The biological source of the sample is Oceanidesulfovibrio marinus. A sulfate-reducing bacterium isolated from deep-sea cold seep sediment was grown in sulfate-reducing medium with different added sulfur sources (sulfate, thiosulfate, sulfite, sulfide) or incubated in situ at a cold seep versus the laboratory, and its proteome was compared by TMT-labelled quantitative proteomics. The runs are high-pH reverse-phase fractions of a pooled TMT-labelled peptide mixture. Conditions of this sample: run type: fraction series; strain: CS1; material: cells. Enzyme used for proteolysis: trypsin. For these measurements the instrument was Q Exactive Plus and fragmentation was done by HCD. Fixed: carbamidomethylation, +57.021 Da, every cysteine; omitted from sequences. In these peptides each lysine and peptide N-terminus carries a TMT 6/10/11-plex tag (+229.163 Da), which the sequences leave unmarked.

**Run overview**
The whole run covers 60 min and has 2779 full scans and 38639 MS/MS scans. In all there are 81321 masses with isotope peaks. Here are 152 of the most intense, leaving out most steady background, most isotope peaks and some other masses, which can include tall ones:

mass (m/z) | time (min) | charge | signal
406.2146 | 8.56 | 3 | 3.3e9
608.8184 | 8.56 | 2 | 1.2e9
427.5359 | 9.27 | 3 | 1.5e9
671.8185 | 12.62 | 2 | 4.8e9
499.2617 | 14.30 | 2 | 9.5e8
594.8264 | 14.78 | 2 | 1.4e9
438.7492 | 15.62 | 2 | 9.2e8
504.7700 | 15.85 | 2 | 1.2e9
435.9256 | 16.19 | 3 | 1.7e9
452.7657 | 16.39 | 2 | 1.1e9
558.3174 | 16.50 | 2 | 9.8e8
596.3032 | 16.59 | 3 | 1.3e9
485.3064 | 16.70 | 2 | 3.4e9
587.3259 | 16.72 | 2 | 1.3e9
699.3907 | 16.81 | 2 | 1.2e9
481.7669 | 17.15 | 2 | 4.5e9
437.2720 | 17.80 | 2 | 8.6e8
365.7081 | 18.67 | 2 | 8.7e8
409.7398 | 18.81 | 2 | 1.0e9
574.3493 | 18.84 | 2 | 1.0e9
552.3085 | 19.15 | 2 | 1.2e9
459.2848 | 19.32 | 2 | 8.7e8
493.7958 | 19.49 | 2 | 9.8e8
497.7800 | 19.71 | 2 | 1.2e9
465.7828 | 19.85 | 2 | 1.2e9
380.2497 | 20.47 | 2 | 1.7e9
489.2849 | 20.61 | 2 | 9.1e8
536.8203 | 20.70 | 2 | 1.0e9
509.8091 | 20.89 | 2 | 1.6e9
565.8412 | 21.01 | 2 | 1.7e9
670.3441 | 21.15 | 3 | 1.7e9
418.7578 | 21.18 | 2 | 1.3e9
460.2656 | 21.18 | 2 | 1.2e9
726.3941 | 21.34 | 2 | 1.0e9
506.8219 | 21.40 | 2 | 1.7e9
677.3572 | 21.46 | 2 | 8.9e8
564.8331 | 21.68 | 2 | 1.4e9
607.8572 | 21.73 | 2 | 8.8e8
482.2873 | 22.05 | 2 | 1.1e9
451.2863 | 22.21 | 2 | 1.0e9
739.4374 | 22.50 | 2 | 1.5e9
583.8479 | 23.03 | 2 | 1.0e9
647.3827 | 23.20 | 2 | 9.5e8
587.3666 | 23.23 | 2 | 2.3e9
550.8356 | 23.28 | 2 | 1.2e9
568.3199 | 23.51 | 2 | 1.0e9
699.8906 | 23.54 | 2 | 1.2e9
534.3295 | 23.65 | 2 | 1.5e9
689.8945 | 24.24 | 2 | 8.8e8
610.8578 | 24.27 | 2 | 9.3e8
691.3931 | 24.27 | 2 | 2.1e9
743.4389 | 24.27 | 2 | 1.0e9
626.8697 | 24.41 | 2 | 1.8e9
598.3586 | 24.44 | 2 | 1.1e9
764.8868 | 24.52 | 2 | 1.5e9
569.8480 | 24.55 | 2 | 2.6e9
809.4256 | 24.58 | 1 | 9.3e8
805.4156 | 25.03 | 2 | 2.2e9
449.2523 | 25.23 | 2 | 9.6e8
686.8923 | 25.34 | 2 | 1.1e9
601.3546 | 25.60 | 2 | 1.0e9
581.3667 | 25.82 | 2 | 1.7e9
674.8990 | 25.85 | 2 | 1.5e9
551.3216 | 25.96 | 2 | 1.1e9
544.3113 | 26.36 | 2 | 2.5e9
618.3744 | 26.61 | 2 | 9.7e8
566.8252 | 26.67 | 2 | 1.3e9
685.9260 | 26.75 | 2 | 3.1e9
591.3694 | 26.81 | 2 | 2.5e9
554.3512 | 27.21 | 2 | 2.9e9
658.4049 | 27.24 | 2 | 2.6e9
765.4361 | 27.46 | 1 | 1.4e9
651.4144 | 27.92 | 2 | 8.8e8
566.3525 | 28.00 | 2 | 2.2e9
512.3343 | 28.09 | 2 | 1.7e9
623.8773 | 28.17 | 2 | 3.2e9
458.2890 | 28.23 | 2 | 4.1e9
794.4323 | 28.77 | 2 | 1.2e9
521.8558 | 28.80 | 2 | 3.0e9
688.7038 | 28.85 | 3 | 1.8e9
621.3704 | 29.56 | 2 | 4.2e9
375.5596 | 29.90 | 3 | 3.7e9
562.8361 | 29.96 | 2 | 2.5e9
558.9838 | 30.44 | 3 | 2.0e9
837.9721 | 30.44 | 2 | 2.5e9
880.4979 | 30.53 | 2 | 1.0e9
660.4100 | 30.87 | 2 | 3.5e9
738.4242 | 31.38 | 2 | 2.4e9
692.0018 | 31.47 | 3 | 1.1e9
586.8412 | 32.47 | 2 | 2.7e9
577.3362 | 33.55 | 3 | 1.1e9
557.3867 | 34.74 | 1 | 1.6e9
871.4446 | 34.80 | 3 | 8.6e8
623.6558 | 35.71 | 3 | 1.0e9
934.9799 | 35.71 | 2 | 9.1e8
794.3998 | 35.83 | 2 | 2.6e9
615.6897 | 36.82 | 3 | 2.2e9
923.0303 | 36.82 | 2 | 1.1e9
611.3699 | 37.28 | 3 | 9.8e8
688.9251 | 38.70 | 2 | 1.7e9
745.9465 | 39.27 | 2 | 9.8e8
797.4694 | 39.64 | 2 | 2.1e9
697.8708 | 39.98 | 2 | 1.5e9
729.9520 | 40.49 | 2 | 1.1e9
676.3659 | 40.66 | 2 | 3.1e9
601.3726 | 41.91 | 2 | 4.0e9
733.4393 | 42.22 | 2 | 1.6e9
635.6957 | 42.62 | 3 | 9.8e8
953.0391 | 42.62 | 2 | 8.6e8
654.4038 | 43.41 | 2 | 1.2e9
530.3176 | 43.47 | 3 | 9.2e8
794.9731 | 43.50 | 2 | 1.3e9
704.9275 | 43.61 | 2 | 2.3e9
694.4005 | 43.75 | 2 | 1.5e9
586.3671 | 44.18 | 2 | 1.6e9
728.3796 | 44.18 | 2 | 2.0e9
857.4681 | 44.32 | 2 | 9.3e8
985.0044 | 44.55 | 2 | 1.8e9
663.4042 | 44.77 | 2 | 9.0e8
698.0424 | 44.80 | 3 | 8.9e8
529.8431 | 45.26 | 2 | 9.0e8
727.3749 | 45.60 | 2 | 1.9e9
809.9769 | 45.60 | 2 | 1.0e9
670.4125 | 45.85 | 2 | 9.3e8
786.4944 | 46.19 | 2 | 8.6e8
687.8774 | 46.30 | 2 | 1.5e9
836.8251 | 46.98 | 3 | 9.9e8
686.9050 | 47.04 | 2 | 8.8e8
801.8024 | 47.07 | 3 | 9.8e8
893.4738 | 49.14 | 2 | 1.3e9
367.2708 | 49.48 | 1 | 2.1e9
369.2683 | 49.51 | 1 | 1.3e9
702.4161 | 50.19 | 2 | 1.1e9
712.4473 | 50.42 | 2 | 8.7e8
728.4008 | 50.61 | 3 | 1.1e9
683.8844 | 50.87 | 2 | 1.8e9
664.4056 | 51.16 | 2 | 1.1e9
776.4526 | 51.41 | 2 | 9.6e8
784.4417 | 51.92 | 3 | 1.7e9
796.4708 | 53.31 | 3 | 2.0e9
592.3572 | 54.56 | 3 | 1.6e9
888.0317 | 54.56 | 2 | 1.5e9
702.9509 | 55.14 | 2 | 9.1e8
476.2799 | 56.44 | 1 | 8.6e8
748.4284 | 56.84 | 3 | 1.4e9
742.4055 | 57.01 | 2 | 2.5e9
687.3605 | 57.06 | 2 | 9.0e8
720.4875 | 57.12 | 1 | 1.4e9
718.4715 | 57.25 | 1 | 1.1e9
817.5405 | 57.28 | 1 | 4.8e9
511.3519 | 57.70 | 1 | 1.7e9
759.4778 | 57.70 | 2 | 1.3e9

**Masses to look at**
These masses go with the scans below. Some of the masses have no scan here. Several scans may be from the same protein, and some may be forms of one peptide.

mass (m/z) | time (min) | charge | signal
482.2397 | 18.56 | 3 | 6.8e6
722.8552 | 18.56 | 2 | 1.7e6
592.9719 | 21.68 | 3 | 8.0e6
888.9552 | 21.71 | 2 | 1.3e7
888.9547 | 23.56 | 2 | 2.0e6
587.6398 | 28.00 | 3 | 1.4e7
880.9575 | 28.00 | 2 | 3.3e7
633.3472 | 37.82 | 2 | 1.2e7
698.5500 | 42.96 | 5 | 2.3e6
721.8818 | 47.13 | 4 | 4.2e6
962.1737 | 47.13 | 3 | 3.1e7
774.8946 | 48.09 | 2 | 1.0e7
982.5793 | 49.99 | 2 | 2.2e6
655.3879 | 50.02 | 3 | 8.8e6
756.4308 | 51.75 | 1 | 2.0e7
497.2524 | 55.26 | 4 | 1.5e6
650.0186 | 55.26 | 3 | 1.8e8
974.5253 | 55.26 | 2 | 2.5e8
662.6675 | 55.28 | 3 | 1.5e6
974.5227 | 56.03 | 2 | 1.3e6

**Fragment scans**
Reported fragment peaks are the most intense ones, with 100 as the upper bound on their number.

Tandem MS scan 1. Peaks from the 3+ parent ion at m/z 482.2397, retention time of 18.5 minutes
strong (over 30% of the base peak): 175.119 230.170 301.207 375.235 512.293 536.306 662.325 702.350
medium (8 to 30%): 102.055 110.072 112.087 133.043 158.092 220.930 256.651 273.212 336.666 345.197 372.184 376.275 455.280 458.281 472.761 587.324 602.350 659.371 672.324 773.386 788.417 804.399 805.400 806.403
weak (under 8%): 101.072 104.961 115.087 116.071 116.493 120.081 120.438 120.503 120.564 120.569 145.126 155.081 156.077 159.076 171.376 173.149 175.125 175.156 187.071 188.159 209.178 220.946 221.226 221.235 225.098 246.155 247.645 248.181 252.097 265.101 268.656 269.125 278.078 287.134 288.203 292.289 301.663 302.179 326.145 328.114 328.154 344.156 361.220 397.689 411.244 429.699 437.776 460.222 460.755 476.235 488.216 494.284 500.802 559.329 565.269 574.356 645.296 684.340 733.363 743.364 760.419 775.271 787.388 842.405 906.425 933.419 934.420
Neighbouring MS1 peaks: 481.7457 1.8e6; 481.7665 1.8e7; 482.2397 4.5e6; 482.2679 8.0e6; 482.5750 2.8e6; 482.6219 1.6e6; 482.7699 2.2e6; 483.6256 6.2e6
Peaks accounted for:
- 175.119: y1
- 288.203: y2
- 375.235: y3
- 512.293: y4
- 256.651: y4 2+
- 672.324: y5
- 336.666: y5 2+
- 743.364: y6
- 372.184: y6 2+
- 429.699: y7 2+
- 345.197: b1
- 458.281: b2
- 587.324: b3
- 702.350: b4
- 773.386: b5
- 933.419: b6
- 158.092: y1-NH3
- 494.284: y4-H2O
- 247.645: y4-H2O 2+
- 328.154: y5-NH3 2+
- 684.340: b4-H2O
- 559.329: a3
- 476.235: precursor-H2O 3+
- 102.055: Imm-E
- 110.072: Imm-H
- 112.087: Imm-R-NH3
- 133.043: Imm-C(cam)
- 230.170: cleaved tag
First choice: DLEN(deam)ACHSLR
Estimated confidence: 99%

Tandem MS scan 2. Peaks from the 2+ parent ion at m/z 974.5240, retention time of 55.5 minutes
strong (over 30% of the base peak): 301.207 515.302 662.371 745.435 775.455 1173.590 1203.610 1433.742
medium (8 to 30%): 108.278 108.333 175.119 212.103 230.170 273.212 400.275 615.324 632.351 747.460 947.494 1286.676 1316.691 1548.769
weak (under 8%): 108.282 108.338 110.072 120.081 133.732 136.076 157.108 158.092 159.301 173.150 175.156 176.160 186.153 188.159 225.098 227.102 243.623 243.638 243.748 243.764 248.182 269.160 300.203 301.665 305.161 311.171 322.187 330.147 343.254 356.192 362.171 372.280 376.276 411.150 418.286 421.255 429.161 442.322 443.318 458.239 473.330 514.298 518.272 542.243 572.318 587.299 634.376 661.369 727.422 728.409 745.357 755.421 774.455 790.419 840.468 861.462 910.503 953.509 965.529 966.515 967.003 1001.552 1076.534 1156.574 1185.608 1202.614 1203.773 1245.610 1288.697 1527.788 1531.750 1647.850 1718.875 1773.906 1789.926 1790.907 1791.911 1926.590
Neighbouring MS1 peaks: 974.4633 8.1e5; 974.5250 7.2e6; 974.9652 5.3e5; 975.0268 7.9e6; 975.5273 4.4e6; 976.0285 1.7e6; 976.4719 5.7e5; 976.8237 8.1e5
Peaks accounted for:
- 175.119: y1
- 322.187: y2
- 421.255: y3
- 632.351: y5
- 745.435: y6
- 947.494: y8
- 1076.534: y9
- 1173.590: y10
- 587.299: y10 2+
- 1286.676: y11
- 1433.742: y12
- 1548.769: y13
- 1647.850: y14
- 301.207: b1
- 400.275: b2
- 515.302: b3
- 662.371: b4
- 775.455: b5
- 1001.552: b7
- 1203.610: b9
- 1316.691: b10
- 1527.788: b12
- 157.108: y1-H2O
- 158.092: y1-NH3
- 305.161: y2-NH3
- 518.272: y4-NH3
- 615.324: y5-NH3
- 728.409: y6-NH3
- 1156.574: y10-NH3
- 1531.750: y13-NH3
- 1185.608: b9-H2O
- 273.212: a1
- 372.280: a2
- 634.376: a4
- 747.460: a5
- 1288.697: a10
- 212.103: internal PN
- 227.102: internal PE
- 311.171: internal PNV
- 362.171: internal VDF
- 429.161: internal PESD
- 458.239: internal PNVF
- 542.243: internal PESDI
- 120.081: Imm-F
- 230.170: cleaved tag
First choice: AVDFLPESDIPNVFR
Estimated confidence: 99%

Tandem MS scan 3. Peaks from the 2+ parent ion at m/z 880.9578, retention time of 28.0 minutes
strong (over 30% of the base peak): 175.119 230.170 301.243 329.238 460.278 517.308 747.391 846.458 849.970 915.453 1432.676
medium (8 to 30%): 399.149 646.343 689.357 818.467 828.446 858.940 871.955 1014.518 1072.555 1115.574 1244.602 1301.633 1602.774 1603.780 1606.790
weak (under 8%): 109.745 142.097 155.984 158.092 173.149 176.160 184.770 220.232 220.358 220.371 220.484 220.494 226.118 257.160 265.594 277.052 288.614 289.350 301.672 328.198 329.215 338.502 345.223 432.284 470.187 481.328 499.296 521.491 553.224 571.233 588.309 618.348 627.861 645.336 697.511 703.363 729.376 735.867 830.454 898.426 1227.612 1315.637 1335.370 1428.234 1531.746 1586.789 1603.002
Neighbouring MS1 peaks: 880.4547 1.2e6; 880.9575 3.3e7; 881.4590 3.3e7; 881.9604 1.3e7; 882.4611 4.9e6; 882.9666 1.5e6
Peaks accounted for:
- 175.119: y1
- 345.223: y3
- 689.357: y7
- 915.453: y9
- 1014.518: y10
- 1115.574: y11
- 1301.633: y13
- 1432.676: y14
- 329.238: b1
- 460.278: b2
- 646.343: b4
- 747.391: b5
- 846.458: b6
- 1072.555: b8
- 1244.602: b10
- 1315.637: b11
- 1586.789: b14
- 158.092: y1-NH3
- 257.160: y2-NH3
- 328.198: y3-NH3
- 898.426: y9-NH3
- 729.376: b5-H2O
- 828.446: b6-H2O
- 301.243: a1
- 432.284: a2
- 618.348: a4
- 818.467: a6
- 871.955: precursor-H2O 2+
- 399.149: internal PEGD
- 470.187: internal PEGDA
- 571.233: internal PEGDAT
- 230.170: cleaved tag
First choice: VMGETVPEGDATAVR
Estimated confidence: 99%

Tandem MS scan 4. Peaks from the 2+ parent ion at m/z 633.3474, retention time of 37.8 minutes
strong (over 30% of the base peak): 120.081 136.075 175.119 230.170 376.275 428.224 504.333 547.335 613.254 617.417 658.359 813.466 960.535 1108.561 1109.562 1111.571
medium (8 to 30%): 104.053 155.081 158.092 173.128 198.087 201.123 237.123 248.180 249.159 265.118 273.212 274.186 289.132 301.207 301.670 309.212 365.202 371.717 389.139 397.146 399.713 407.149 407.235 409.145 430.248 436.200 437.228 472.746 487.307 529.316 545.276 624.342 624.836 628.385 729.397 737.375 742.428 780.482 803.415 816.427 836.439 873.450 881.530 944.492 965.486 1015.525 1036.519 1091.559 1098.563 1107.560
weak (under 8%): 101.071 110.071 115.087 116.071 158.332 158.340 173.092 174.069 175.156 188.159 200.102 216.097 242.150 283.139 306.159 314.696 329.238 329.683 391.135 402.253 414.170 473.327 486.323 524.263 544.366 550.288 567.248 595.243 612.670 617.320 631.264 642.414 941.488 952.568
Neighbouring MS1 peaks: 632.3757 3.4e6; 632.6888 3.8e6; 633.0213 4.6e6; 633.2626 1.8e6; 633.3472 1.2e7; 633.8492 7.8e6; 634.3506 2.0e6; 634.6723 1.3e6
Peaks accounted for:
- 175.119: y1
- 306.159: y2
- 524.263: y4
- 737.375: y6
- 836.439: y7
- 965.486: y8
- 301.207: b1
- 430.248: b2
- 529.316: b3
- 628.385: b4
- 742.428: b5
- 813.466: b6
- 960.535: b7
- 158.092: y1-NH3
- 289.132: y2-NH3
- 436.200: y3-NH3
- 273.212: a1
- 402.253: a2
- 624.342: precursor-H2O 2+
- 624.836: precursor-NH3 2+
- 104.053: Imm-M
- 120.081: Imm-F
- 230.170: cleaved tag
First choice: AEVVNAFMR
Estimated confidence: 99%

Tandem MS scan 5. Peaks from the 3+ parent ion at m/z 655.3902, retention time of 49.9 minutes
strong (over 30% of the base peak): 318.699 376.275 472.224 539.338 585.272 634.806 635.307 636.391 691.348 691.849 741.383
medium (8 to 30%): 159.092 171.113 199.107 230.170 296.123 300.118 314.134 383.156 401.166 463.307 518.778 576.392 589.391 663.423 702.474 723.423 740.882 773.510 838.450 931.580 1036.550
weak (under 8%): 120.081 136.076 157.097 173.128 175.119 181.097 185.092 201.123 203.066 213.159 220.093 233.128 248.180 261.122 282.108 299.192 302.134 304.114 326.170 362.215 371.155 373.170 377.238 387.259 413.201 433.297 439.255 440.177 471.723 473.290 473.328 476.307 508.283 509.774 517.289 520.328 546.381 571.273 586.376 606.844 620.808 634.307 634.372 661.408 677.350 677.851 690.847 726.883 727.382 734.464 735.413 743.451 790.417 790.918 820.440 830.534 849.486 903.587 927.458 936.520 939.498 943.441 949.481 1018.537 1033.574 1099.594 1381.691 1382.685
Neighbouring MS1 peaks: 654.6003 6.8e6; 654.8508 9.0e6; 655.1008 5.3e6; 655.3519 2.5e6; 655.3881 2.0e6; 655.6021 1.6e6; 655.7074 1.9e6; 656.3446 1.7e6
Peaks accounted for:
- 376.275: y1
- 463.307: y2
- 576.392: y3
- 663.423: y4
- 734.464: y5
- 849.486: y6
- 936.520: y7
- 1033.574: y8
- 517.289: y8 2+
- 377.238: b1
- 476.307: b2
- 589.391: b3
- 702.474: b4
- 773.510: b5
- 830.534: b6
- 931.580: b7
- 508.283: y8-H2O 2+
- 903.587: a7
- 120.081: Imm-F
- 230.170: cleaved tag
First choice: FVLIAGTPSDASLSK
Estimated confidence: 99%

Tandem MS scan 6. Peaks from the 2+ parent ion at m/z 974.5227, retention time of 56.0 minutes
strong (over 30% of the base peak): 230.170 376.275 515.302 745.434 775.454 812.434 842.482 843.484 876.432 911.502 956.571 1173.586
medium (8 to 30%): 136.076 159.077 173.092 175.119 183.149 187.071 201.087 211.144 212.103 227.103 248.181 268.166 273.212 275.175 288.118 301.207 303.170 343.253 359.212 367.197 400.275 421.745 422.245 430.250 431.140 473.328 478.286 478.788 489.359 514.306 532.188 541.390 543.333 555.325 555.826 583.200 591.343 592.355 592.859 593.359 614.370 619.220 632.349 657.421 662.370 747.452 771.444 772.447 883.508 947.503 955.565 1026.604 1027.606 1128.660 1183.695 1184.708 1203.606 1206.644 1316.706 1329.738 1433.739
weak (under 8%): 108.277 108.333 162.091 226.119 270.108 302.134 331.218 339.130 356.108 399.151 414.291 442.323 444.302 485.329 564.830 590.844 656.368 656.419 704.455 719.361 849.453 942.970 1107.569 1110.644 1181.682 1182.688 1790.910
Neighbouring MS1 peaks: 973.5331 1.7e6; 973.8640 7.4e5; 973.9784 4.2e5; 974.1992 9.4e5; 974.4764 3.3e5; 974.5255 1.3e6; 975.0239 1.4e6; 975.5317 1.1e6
The same precursor as scan 2. Recurring here: that scan's b4, b5, b9, y1, y5, y6, y10 and y12.
Peaks accounted for:
- 175.119: y1
- 632.349: y5
- 745.434: y6
- 1173.586: y10
- 1433.739: y12
- 301.207: b1
- 400.275: b2
- 515.302: b3
- 662.370: b4
- 775.454: b5
- 1203.606: b9
- 273.212: a1
- 230.170: cleaved tag
First choice: AVDFLPESDIPNVFR
Estimated confidence: 99%

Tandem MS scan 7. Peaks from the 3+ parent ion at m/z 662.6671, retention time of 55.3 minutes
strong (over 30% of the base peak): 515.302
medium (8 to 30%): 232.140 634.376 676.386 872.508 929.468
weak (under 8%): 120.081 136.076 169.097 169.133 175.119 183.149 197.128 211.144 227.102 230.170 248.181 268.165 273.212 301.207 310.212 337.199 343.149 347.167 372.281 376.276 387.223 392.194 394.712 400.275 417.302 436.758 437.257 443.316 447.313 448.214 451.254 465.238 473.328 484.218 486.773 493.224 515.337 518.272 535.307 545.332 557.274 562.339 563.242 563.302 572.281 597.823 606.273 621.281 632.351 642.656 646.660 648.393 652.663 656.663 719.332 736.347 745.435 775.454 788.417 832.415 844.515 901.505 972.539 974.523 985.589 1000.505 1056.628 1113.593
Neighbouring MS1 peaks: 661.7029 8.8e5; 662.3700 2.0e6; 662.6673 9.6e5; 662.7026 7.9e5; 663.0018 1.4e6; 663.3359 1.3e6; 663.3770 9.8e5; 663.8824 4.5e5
Against scan 2, this peptide measures about 37.95 Da heavier. Recurring here: scan 2's b1, b2, b3, b5, y1, y5 and y6. Shifted by that mass, divided by the ion's charge: scan 2's y10 2+ to 606.273.
Peaks accounted for:
- 175.119: y1
- 632.351: y5
- 745.435: y6
- 493.224: y8 2+
- 606.273: y10 2+
- 736.347: y12 2+
- 301.207: b1
- 400.275: b2
- 515.302: b3
- 775.454: b5
- 872.508: b6
- 518.272: y4-NH3
- 484.218: y8-H2O 2+
- 273.212: a1
- 372.281: a2
- 844.515: a6
- 656.663: precursor-H2O 3+
- 183.149: internal LP-CO
- 211.144: internal LP
- 227.102: internal PE
- 120.081: Imm-F
- 230.170: cleaved tag
First choice: AVDFLPESDIPNVFR with a calcium ion in place of two protons (+37.947 Da) (unlocalised)
Estimated confidence: 90%

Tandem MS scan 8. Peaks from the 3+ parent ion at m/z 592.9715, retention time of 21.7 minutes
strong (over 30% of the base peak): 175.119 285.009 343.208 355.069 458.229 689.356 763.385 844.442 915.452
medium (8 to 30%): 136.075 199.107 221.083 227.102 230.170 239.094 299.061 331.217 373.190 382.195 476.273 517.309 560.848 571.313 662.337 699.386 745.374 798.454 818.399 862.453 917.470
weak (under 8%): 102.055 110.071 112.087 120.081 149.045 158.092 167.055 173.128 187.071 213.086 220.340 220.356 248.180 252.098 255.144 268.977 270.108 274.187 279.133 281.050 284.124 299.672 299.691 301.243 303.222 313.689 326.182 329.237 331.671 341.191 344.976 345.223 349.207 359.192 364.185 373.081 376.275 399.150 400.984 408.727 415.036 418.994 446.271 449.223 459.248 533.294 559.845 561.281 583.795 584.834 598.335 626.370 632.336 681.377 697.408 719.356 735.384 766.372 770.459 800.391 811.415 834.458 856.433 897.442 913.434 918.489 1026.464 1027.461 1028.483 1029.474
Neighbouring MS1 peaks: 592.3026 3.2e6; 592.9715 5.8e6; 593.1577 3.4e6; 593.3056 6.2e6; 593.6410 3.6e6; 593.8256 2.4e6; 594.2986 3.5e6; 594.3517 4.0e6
Compared with scan 3, this peptide measures about 15.99 Da heavier. Recurring here: scan 3's b1, y1, y3, y7 and y9. Moved by the same mass: that scan's b2 to 476.273, b4 to 662.337, b5 to 763.385, b6 to 862.453.
Peaks accounted for:
- 175.119: y1
- 274.187: y2
- 345.223: y3
- 446.271: y4
- 517.309: y5
- 632.336: y6
- 689.356: y7
- 818.399: y8
- 915.452: y9
- 458.229: y9 2+
- 329.237: b1
- 476.273: b2
- 533.294: b3
- 662.337: b4
- 763.385: b5
- 862.453: b6
- 158.092: y1-NH3
- 800.391: y8-H2O
- 897.442: y9-H2O
- 449.223: y9-H2O 2+
- 598.335: b4-CH4SO
- 699.386: b5-CH4SO
- 745.374: b5-H2O
- 798.454: b6-CH4SO
- 844.442: b6-H2O
- 301.243: a1
- 834.458: a6
- 187.071: internal GE
- 199.107: internal PE-CO
- 227.102: internal PE
- 284.124: internal PEG
- 399.150: internal PEGD
- 102.055: Imm-E
- 112.087: Imm-R-NH3
- 230.170: cleaved tag
First choice: VM(ox)GETVPEGDATAVR
Estimated confidence: 99%

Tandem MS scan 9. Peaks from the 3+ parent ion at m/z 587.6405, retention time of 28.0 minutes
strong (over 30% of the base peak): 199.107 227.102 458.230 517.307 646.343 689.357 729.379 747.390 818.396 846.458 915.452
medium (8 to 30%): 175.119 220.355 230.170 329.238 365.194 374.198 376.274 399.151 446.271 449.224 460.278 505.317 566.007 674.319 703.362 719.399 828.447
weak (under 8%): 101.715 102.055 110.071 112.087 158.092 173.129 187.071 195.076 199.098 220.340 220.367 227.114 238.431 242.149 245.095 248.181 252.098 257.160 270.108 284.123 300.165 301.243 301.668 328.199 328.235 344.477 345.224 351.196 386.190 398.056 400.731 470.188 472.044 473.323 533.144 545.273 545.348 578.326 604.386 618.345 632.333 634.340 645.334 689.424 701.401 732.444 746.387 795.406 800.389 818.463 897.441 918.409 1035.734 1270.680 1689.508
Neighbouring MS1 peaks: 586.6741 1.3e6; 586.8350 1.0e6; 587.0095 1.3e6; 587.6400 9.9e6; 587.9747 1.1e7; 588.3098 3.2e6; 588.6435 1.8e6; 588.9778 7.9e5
The same neutral mass as scan 3, at another charge and at about the same time. The peaks in common include that scan's b2, b4, b5, b6, y1, y3, y7 and y9.
Peaks accounted for:
- 175.119: y1
- 345.224: y3
- 446.271: y4
- 632.333: y6
- 689.357: y7
- 818.396: y8
- 915.452: y9
- 458.230: y9 2+
- 329.238: b1
- 460.278: b2
- 646.343: b4
- 747.390: b5
- 846.458: b6
- 158.092: y1-NH3
- 257.160: y2-NH3
- 328.199: y3-NH3
- 800.389: y8-H2O
- 897.441: y9-H2O
- 449.224: y9-H2O 2+
- 729.379: b5-H2O
- 828.447: b6-H2O
- 301.243: a1
- 618.345: a4
- 719.399: a5
- 818.463: a6
- 187.071: internal GE
- 199.107: internal PE-CO
- 227.102: internal PE
- 284.123: internal PEG
- 399.151: internal PEGD
- 470.188: internal PEGDA
- 102.055: Imm-E
- 112.087: Imm-R-NH3
- 230.170: cleaved tag
First choice: VMGETVPEGDATAVR
Estimated confidence: 99%
Apparently also in the isolation window: EGEEPM(ox)LQVEK/3 at m/z 588.32, with y1 376.274, y2 505.317, b3 545.273, y3 604.386, b4 674.319, y4 732.444, b6 918.409

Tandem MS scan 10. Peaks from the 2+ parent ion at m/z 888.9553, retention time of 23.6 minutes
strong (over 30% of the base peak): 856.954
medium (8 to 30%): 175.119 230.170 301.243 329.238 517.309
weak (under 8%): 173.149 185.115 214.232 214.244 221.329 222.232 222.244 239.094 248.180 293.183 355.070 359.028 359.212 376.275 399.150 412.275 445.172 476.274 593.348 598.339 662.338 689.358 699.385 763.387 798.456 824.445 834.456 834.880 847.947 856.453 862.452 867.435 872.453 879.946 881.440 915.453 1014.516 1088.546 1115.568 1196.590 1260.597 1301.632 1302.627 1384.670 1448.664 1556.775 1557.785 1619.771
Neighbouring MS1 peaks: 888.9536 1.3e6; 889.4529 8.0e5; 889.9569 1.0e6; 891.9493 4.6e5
Same neutral mass as scan 8, in a different charge state, but 2 min later. Recurring here: that scan's b2, b4, b5, b6, y1, y5, y7 and y9.
Peaks accounted for:
- 175.119: y1
- 517.309: y5
- 689.358: y7
- 915.453: y9
- 1014.516: y10
- 1115.568: y11
- 1301.632: y13
- 1448.664: y14
- 329.238: b1
- 476.274: b2
- 662.338: b4
- 763.387: b5
- 862.452: b6
- 1088.546: b8
- 1260.597: b10
- 1384.670: y14-CH4SO
- 412.275: b2-CH4SO
- 598.339: b4-CH4SO
- 699.385: b5-CH4SO
- 798.456: b6-CH4SO
- 301.243: a1
- 834.456: a6
- 856.954: precursor-CH4SO 2+
- 879.946: precursor-H2O 2+
- 399.150: internal PEGD
- 230.170: cleaved tag
- 1302.627: y13 isotope
First choice: VM(ox)GETVPEGDATAVR
Estimated confidence: 99%

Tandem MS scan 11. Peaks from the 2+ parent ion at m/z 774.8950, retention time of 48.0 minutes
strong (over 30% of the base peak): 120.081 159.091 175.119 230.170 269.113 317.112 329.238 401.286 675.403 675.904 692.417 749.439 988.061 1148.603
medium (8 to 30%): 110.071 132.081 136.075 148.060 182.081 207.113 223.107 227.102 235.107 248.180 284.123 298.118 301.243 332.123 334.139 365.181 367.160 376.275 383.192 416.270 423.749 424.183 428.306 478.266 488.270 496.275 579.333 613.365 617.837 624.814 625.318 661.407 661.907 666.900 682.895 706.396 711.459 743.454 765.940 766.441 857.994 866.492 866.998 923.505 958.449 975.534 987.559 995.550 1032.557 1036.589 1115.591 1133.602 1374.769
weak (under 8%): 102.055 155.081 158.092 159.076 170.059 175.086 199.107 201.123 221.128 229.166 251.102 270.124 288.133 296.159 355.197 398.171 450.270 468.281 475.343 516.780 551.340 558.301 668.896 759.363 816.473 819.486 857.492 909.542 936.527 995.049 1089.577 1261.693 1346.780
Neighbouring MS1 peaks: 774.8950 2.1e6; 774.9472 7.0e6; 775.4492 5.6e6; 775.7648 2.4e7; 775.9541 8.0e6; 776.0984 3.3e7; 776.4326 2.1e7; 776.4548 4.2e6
Peaks accounted for:
- 182.081: y1
- 269.113: y2
- 329.238: b1
- 416.270: b2
- 579.333: b3
- 692.417: b4
- 749.439: b5
- 975.534: b7
- 1032.557: b8
- 1133.602: b9
- 251.102: y2-H2O
- 398.171: y3-H2O
- 1115.591: b9-H2O
- 301.243: a1
- 551.340: a3
- 284.123: internal GPE
- 102.055: Imm-E
- 120.081: Imm-F
- 136.075: Imm-Y
- 230.170: cleaved tag
First choice: VSYLGPEGTFSY
Estimated confidence: 99%

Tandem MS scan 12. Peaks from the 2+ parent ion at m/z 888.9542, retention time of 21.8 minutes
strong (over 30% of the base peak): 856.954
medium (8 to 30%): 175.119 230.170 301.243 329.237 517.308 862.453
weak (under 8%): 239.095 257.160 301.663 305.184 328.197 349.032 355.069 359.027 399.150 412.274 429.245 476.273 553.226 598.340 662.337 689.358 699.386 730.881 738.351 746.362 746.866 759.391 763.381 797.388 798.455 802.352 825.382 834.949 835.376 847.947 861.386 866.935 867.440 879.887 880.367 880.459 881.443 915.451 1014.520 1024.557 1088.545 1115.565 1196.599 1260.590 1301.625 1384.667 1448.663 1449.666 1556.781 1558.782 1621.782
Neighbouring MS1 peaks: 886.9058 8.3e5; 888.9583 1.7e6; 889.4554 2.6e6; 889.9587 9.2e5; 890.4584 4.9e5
The same neutral mass as scan 8, in a different charge state and at about the same time. Recurring here: scan 8's b2, b4, b5, b6, y1, y5, y7 and y9.
Peaks accounted for:
- 175.119: y1
- 517.308: y5
- 689.358: y7
- 915.451: y9
- 1014.520: y10
- 1115.565: y11
- 1301.625: y13
- 1448.663: y14
- 329.237: b1
- 476.273: b2
- 662.337: b4
- 763.381: b5
- 862.453: b6
- 1088.545: b8
- 1260.590: b10
- 257.160: y2-NH3
- 328.197: y3-NH3
- 429.245: y4-NH3
- 1384.667: y14-CH4SO
- 412.274: b2-CH4SO
- 598.340: b4-CH4SO
- 699.386: b5-CH4SO
- 798.455: b6-CH4SO
- 1196.599: b10-CH4SO
- 301.243: a1
- 856.954: precursor-CH4SO 2+
- 399.150: internal PEGD
- 230.170: cleaved tag
- 1449.666: y14 isotope
First choice: VM(ox)GETVPEGDATAVR
Estimated confidence: 99%

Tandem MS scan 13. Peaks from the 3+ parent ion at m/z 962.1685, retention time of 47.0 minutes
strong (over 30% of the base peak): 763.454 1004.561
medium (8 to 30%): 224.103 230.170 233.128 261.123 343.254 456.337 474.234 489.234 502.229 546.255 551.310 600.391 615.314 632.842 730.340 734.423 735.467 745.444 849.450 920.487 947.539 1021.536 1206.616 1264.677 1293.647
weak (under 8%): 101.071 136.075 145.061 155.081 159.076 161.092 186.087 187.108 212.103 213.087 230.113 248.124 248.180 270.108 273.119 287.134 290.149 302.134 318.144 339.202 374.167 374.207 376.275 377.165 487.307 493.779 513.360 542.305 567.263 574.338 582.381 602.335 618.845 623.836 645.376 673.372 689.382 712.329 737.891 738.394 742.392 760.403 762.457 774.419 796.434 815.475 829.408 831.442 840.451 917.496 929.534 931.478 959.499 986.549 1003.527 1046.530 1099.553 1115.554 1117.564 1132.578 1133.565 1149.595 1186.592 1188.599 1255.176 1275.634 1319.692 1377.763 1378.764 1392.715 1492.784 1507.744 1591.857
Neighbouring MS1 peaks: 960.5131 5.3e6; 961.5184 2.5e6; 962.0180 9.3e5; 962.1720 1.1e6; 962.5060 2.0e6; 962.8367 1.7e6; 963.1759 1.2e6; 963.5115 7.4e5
Peaks accounted for:
- 161.092: y2
- 248.124: y3
- 377.165: y4
- 734.423: y5
- 849.450: y6
- 920.487: y7
- 1021.536: y8
- 1149.595: y9
- 1206.616: y10
- 1293.647: y11
- 1392.715: y12
- 1507.744: y13
- 343.254: b1
- 456.337: b2
- 513.360: b3
- 600.391: b4
- 763.454: b5
- 947.539: b7
- 1004.561: b8
- 1264.677: b10
- 1377.763: b11
- 1492.784: b12
- 1591.857: b13
- 230.113: y3-H2O
- 831.442: y6-H2O
- 1003.527: y8-H2O
- 1188.599: y10-H2O
- 1275.634: y11-H2O
- 582.381: b4-H2O
- 745.444: b5-H2O
- 929.534: b7-H2O
- 986.549: b8-H2O
- 145.061: internal GS
- 155.081: internal GP
- 159.076: internal SA
- 186.087: internal GQ
- 187.108: internal VS
- 233.128: internal YP-CO
- 261.123: internal YP
- 273.119: internal SGQ
- 287.134: internal GQT
- 302.134: internal DVS
- 318.144: internal GPY
- 374.167: internal SGQT
- 374.207: internal PYL
- 487.307: internal KE
- 489.234: internal PYLD
- 502.229: internal PSGPY
- 574.338: internal KES
- 602.335: internal DKE
- 615.314: internal PSGPYL
- 645.376: internal TADK
- 673.372: internal ADKE
- 101.071: Imm-Q
- 136.075: Imm-Y
- 230.170: cleaved tag
- 1378.764: b11 isotope
First choice: ILGSYPSGPYLDVSGQTADKESAA
Estimated confidence: 99%

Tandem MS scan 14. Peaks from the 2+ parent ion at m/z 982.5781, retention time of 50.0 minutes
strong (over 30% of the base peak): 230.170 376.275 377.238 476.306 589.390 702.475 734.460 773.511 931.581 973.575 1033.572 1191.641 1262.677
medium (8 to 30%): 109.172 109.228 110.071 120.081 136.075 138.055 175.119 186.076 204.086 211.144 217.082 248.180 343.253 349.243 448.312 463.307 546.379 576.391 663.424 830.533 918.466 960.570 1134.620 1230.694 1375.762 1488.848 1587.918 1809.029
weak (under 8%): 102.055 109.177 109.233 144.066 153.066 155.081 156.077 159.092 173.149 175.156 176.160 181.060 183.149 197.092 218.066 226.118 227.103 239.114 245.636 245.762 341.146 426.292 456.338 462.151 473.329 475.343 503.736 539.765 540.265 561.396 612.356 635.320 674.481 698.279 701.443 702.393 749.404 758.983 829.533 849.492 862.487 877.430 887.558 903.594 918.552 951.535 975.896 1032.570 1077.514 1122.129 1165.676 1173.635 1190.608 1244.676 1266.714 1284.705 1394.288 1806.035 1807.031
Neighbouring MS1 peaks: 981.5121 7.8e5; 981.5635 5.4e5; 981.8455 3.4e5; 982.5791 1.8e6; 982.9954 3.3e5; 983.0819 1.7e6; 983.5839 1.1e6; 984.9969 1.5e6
The same neutral mass as scan 5, in a different charge state and at about the same time. Shared peaks include scan 5's b7, y1, y2, y3, y4, y5, y6 and y8.
Peaks accounted for:
- 376.275: y1
- 463.307: y2
- 576.391: y3
- 663.424: y4
- 734.460: y5
- 849.492: y6
- 1033.572: y8
- 1134.620: y9
- 1191.641: y10
- 1262.677: y11
- 1375.762: y12
- 1488.848: y13
- 1587.918: y14
- 377.238: b1
- 476.306: b2
- 589.390: b3
- 702.475: b4
- 773.511: b5
- 830.533: b6
- 931.581: b7
- 1230.694: b10
- 1173.635: y10-H2O
- 1244.676: y11-H2O
- 349.243: a1
- 448.312: a2
- 561.396: a3
- 674.481: a4
- 973.575: precursor-H2O 2+
- 120.081: Imm-F
- 230.170: cleaved tag
First choice: FVLIAGTPSDASLSK
Estimated confidence: 99%

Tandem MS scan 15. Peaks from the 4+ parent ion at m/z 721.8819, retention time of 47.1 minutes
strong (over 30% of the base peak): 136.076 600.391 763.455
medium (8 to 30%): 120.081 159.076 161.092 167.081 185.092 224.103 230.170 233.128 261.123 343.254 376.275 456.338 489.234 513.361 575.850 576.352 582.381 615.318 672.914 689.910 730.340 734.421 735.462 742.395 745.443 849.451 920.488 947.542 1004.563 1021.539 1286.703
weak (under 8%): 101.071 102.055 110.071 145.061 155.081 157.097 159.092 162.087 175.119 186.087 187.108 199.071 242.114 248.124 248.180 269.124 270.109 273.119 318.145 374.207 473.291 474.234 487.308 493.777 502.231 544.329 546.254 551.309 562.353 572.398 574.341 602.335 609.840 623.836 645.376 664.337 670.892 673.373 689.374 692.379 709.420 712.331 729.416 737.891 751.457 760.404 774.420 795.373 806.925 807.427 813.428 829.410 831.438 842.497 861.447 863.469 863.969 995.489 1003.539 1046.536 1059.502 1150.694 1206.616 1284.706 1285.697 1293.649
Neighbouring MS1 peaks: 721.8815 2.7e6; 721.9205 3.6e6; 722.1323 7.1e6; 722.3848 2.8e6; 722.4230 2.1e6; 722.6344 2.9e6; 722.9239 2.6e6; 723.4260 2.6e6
Same neutral mass as scan 13, in a different charge state and at about the same time. The peaks in common include that scan's y2, y3, y5, y6, y7, y8, y10 and y11.
Peaks accounted for:
- 161.092: y2
- 248.124: y3
- 734.421: y5
- 849.451: y6
- 920.488: y7
- 1021.539: y8
- 1206.616: y10
- 1293.649: y11
- 343.254: b1
- 456.338: b2
- 513.361: b3
- 600.391: b4
- 763.455: b5
- 947.542: b7
- 1004.563: b8
- 831.438: y6-H2O
- 582.381: b4-H2O
- 745.443: b5-H2O
- 842.497: b6-H2O
- 572.398: a4
- 735.462: a5
- 145.061: internal GS
- 155.081: internal GP
- 157.097: internal PS-CO
- 159.076: internal SA
- 167.081: internal PS-H2O
- 185.092: internal PS
- 186.087: internal GQ
- 187.108: internal VS
- 224.103: internal PSG-H2O
- 233.128: internal YP-CO
- 242.114: internal PSG
- 261.123: internal YP
- 273.119: internal SGQ
- 318.145: internal GPY
- 374.207: internal PYL
- 473.291: internal DK
- 487.308: internal KE
- 489.234: internal PYLD
- 502.231: internal PSGPY
- 544.329: internal ADK
- 574.341: internal KES
- 602.335: internal DKE
- 615.318: internal PSGPYL
- 645.376: internal TADK
- 673.373: internal ADKE
- 101.071: Imm-Q
- 102.055: Imm-E
- 136.076: Imm-Y
- 230.170: cleaved tag
First choice: ILGSYPSGPYLDVSGQTADKESAA
Estimated confidence: 99%

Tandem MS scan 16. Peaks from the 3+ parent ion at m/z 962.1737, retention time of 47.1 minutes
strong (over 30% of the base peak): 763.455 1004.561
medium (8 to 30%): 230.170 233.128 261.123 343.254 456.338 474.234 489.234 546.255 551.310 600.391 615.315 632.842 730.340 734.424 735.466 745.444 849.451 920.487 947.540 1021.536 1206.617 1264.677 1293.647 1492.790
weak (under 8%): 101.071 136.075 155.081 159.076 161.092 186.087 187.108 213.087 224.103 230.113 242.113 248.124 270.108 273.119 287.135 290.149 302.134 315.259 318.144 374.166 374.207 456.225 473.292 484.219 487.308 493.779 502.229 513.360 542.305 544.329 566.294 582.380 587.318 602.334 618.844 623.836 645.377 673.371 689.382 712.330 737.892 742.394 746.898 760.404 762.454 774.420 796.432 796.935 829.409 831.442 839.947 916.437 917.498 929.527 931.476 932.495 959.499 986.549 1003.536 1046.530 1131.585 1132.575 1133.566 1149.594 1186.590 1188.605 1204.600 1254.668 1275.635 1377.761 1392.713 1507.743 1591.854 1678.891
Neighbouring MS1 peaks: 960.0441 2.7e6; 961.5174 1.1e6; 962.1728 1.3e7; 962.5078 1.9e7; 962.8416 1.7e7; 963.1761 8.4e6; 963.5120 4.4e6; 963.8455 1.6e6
The same neutral mass as scan 15, in a different charge state and at about the same time. The peaks in common include that scan's y2, y3, y5, y6, y7, y8, y10 and y11.
Peaks accounted for:
- 161.092: y2
- 248.124: y3
- 734.424: y5
- 849.451: y6
- 920.487: y7
- 1021.536: y8
- 1149.594: y9
- 1206.617: y10
- 1293.647: y11
- 1392.713: y12
- 1507.743: y13
- 343.254: b1
- 456.338: b2
- 513.360: b3
- 600.391: b4
- 763.455: b5
- 947.540: b7
- 1004.561: b8
- 1264.677: b10
- 1377.761: b11
- 1492.790: b12
- 1591.854: b13
- 1678.891: b14
- 1254.668: b20 2+
- 230.113: y3-H2O
- 831.442: y6-H2O
- 1131.585: y9-H2O
- 1132.575: y9-NH3
- 566.294: y9-H2O 2+
- 1188.605: y10-H2O
- 1275.635: y11-H2O
- 582.380: b4-H2O
- 745.444: b5-H2O
- 929.527: b7-H2O
- 986.549: b8-H2O
- 315.259: a1
- 155.081: internal GP
- 159.076: internal SA
- 186.087: internal GQ
- 187.108: internal VS
- 224.103: internal PSG-H2O
- 233.128: internal YP-CO
- 242.113: internal PSG
- 261.123: internal YP
- 273.119: internal SGQ
- 287.135: internal GQT
- 302.134: internal DVS
- 318.144: internal GPY
- 374.166: internal SGQT
- 374.207: internal PYL
- 473.292: internal DK
- 487.308: internal KE
- 489.234: internal PYLD
- 502.229: internal PSGPY
- 544.329: internal ADK
- 602.334: internal DKE
- 615.315: internal PSGPYL
- 645.377: internal TADK
- 673.371: internal ADKE
- 101.071: Imm-Q
- 136.075: Imm-Y
- 230.170: cleaved tag
First choice: ILGSYPSGPYLDVSGQTADKESAA
Estimated confidence: 99%

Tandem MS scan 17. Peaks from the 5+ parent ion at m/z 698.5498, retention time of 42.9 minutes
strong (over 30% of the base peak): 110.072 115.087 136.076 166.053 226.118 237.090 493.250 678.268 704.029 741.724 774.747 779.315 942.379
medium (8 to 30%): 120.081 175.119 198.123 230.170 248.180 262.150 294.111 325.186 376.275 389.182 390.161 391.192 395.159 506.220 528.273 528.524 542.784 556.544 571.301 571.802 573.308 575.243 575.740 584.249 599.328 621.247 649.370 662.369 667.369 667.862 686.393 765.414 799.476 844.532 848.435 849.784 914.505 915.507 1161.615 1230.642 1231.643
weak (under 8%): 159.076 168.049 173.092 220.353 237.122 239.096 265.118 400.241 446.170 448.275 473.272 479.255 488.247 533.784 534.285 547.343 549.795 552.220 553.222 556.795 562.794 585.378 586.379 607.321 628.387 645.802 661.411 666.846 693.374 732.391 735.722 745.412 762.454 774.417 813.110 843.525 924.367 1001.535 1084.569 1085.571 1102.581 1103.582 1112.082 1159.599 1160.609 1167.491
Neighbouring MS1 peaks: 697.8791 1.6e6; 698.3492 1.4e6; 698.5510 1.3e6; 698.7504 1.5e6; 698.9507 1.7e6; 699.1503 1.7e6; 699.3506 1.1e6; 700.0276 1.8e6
Peaks accounted for: no assignments
First choice: no reliable match

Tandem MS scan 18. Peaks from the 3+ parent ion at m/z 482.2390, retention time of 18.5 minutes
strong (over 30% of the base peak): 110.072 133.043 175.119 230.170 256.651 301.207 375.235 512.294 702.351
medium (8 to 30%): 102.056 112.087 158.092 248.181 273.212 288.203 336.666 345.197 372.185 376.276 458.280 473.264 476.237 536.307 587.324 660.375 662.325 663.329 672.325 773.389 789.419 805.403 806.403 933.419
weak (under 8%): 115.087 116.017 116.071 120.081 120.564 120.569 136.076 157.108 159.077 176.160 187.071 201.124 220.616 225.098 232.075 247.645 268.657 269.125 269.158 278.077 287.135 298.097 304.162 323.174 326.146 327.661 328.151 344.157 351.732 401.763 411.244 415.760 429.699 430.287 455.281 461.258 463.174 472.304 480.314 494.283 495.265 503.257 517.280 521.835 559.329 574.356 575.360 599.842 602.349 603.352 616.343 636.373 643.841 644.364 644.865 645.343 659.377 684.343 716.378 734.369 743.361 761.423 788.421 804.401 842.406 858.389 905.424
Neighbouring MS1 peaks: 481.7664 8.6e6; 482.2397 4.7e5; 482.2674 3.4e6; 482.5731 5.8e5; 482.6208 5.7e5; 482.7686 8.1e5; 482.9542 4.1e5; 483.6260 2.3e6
The same precursor as scan 1 and at about the same time. Shared peaks include scan 1's y3, y4, y4 2+, y5, y5 2+, y6, y6 2+ and y7 2+.
Peaks accounted for:
- 175.119: y1
- 288.203: y2
- 375.235: y3
- 512.294: y4
- 256.651: y4 2+
- 672.325: y5
- 336.666: y5 2+
- 743.361: y6
- 372.185: y6 2+
- 858.389: y7
- 429.699: y7 2+
- 345.197: b1
- 458.280: b2
- 587.324: b3
- 702.351: b4
- 773.389: b5
- 933.419: b6
- 157.108: y1-H2O
- 158.092: y1-NH3
- 494.283: y4-H2O
- 495.265: y4-NH3
- 247.645: y4-H2O 2+
- 327.661: y5-H2O 2+
- 328.151: y5-NH3 2+
- 684.343: b4-H2O
- 430.287: a2
- 559.329: a3
- 905.424: a6
- 476.237: precursor-H2O 3+
- 159.077: internal N(deam)A-CO
- 187.071: internal N(deam)A
- 201.124: internal SL
- 225.098: internal HS
- 232.075: internal AC
- 298.097: internal CH
- 102.056: Imm-E
- 110.072: Imm-H
- 112.087: Imm-R-NH3
- 133.043: Imm-C(cam)
- 230.170: cleaved tag
First choice: DLEN(deam)ACHSLR
Estimated confidence: 99%

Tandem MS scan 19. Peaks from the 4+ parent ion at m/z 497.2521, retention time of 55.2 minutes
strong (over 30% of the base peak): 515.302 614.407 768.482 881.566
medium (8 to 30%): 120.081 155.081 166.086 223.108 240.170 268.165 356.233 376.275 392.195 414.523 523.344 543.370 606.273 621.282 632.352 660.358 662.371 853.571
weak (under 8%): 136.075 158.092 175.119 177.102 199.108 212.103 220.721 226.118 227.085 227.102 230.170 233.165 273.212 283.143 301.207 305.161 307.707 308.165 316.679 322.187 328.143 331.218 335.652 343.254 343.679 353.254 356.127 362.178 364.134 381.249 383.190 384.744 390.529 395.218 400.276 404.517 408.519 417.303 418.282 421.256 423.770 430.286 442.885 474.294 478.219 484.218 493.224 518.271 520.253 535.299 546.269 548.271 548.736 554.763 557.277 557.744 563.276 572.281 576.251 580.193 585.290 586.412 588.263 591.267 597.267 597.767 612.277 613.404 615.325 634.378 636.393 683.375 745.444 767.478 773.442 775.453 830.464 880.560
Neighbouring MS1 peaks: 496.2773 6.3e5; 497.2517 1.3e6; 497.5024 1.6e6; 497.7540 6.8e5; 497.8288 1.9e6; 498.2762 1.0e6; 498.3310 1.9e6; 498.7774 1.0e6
The same neutral mass as scan 7, at another charge and at about the same time. The peaks in common include scan 7's b1, b2, b3, b5, y1, y5, y8 2+ and y10 2+.
Peaks accounted for:
- 175.119: y1
- 322.187: y2
- 421.256: y3
- 535.299: y4
- 632.352: y5
- 316.679: y5 2+
- 493.224: y8 2+
- 557.744: y9 2+
- 606.273: y10 2+
- 301.207: b1
- 400.276: b2
- 515.302: b3
- 662.371: b4
- 775.453: b5
- 158.092: y1-NH3
- 305.161: y2-NH3
- 518.271: y4-NH3
- 615.325: y5-NH3
- 308.165: y5-NH3 2+
- 484.218: y8-H2O 2+
- 548.736: y9-H2O 2+
- 597.267: y10-H2O 2+
- 273.212: a1
- 634.378: a4
- 580.193: internal PESD(ca)I
- 120.081: Imm-F
- 230.170: cleaved tag
- 597.767: y10-H2O 2+ isotope
First choice: AVDFLPESDIPNVFR + a calcium ion in place of two protons (+37.947 Da) (site open)
Estimated confidence: 90%

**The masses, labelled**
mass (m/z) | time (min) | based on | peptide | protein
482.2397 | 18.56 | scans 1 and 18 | DLEN(deam)ACHSLR | pheA
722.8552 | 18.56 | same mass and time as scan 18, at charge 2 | DLEN(deam)ACHSLR | pheA
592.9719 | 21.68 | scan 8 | VM(ox)GETVPEGDATAVR | Bax inhibitor-1/YccA family protein (A0ABX6N9Z9)
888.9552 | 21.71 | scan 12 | VM(ox)GETVPEGDATAVR | Bax inhibitor-1/YccA family protein (A0ABX6N9Z9)
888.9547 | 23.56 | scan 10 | VM(ox)GETVPEGDATAVR | Bax inhibitor-1/YccA family protein (A0ABX6N9Z9)
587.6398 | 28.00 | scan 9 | VMGETVPEGDATAVR | Bax inhibitor-1/YccA family protein (A0ABX6N9Z9)
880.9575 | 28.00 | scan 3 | VMGETVPEGDATAVR | Bax inhibitor-1/YccA family protein (A0ABX6N9Z9)
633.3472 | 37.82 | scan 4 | AEVVNAFMR | Bax inhibitor-1/YccA family protein (A0ABX6N9Z9)
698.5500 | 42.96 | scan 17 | unknown | -
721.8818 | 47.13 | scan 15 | ILGSYPSGPYLDVSGQTADKESAA | pheA
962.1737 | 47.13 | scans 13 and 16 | ILGSYPSGPYLDVSGQTADKESAA | pheA
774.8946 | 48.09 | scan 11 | VSYLGPEGTFSY | pheA
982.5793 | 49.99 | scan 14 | FVLIAGTPSDASLSK | pheA
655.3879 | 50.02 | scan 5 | FVLIAGTPSDASLSK | pheA
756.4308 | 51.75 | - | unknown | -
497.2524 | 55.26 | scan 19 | AVDFLPESDIPNVFR + a calcium ion in place of two protons (+37.947 Da) (site open) | pheA
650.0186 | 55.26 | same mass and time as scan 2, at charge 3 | AVDFLPESDIPNVFR | pheA
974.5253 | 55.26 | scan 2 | AVDFLPESDIPNVFR | pheA
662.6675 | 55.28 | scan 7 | AVDFLPESDIPNVFR plus a calcium ion in place of two protons (+37.947 Da), site not determined | pheA
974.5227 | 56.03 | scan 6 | AVDFLPESDIPNVFR | pheA

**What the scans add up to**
- Scans 1, 2, 5, 6, 7, 11, 13, 14, 15, 16, 18 and 19: 5 peptides of Bifunctional chorismate mutase/prephenate dehydratase (pheA, A0ABX6NGV6). These scans cover residues 107-118, 128-142, 278-292 and 361-394 of its 394 residues.
- Scans 3, 4, 8, 9, 10 and 12: 2 peptides of Bax inhibitor-1/YccA family protein (E8L03_00110, A0ABX6N9Z9). These scans cover residues 15-23 and 196-210 of its 239 residues.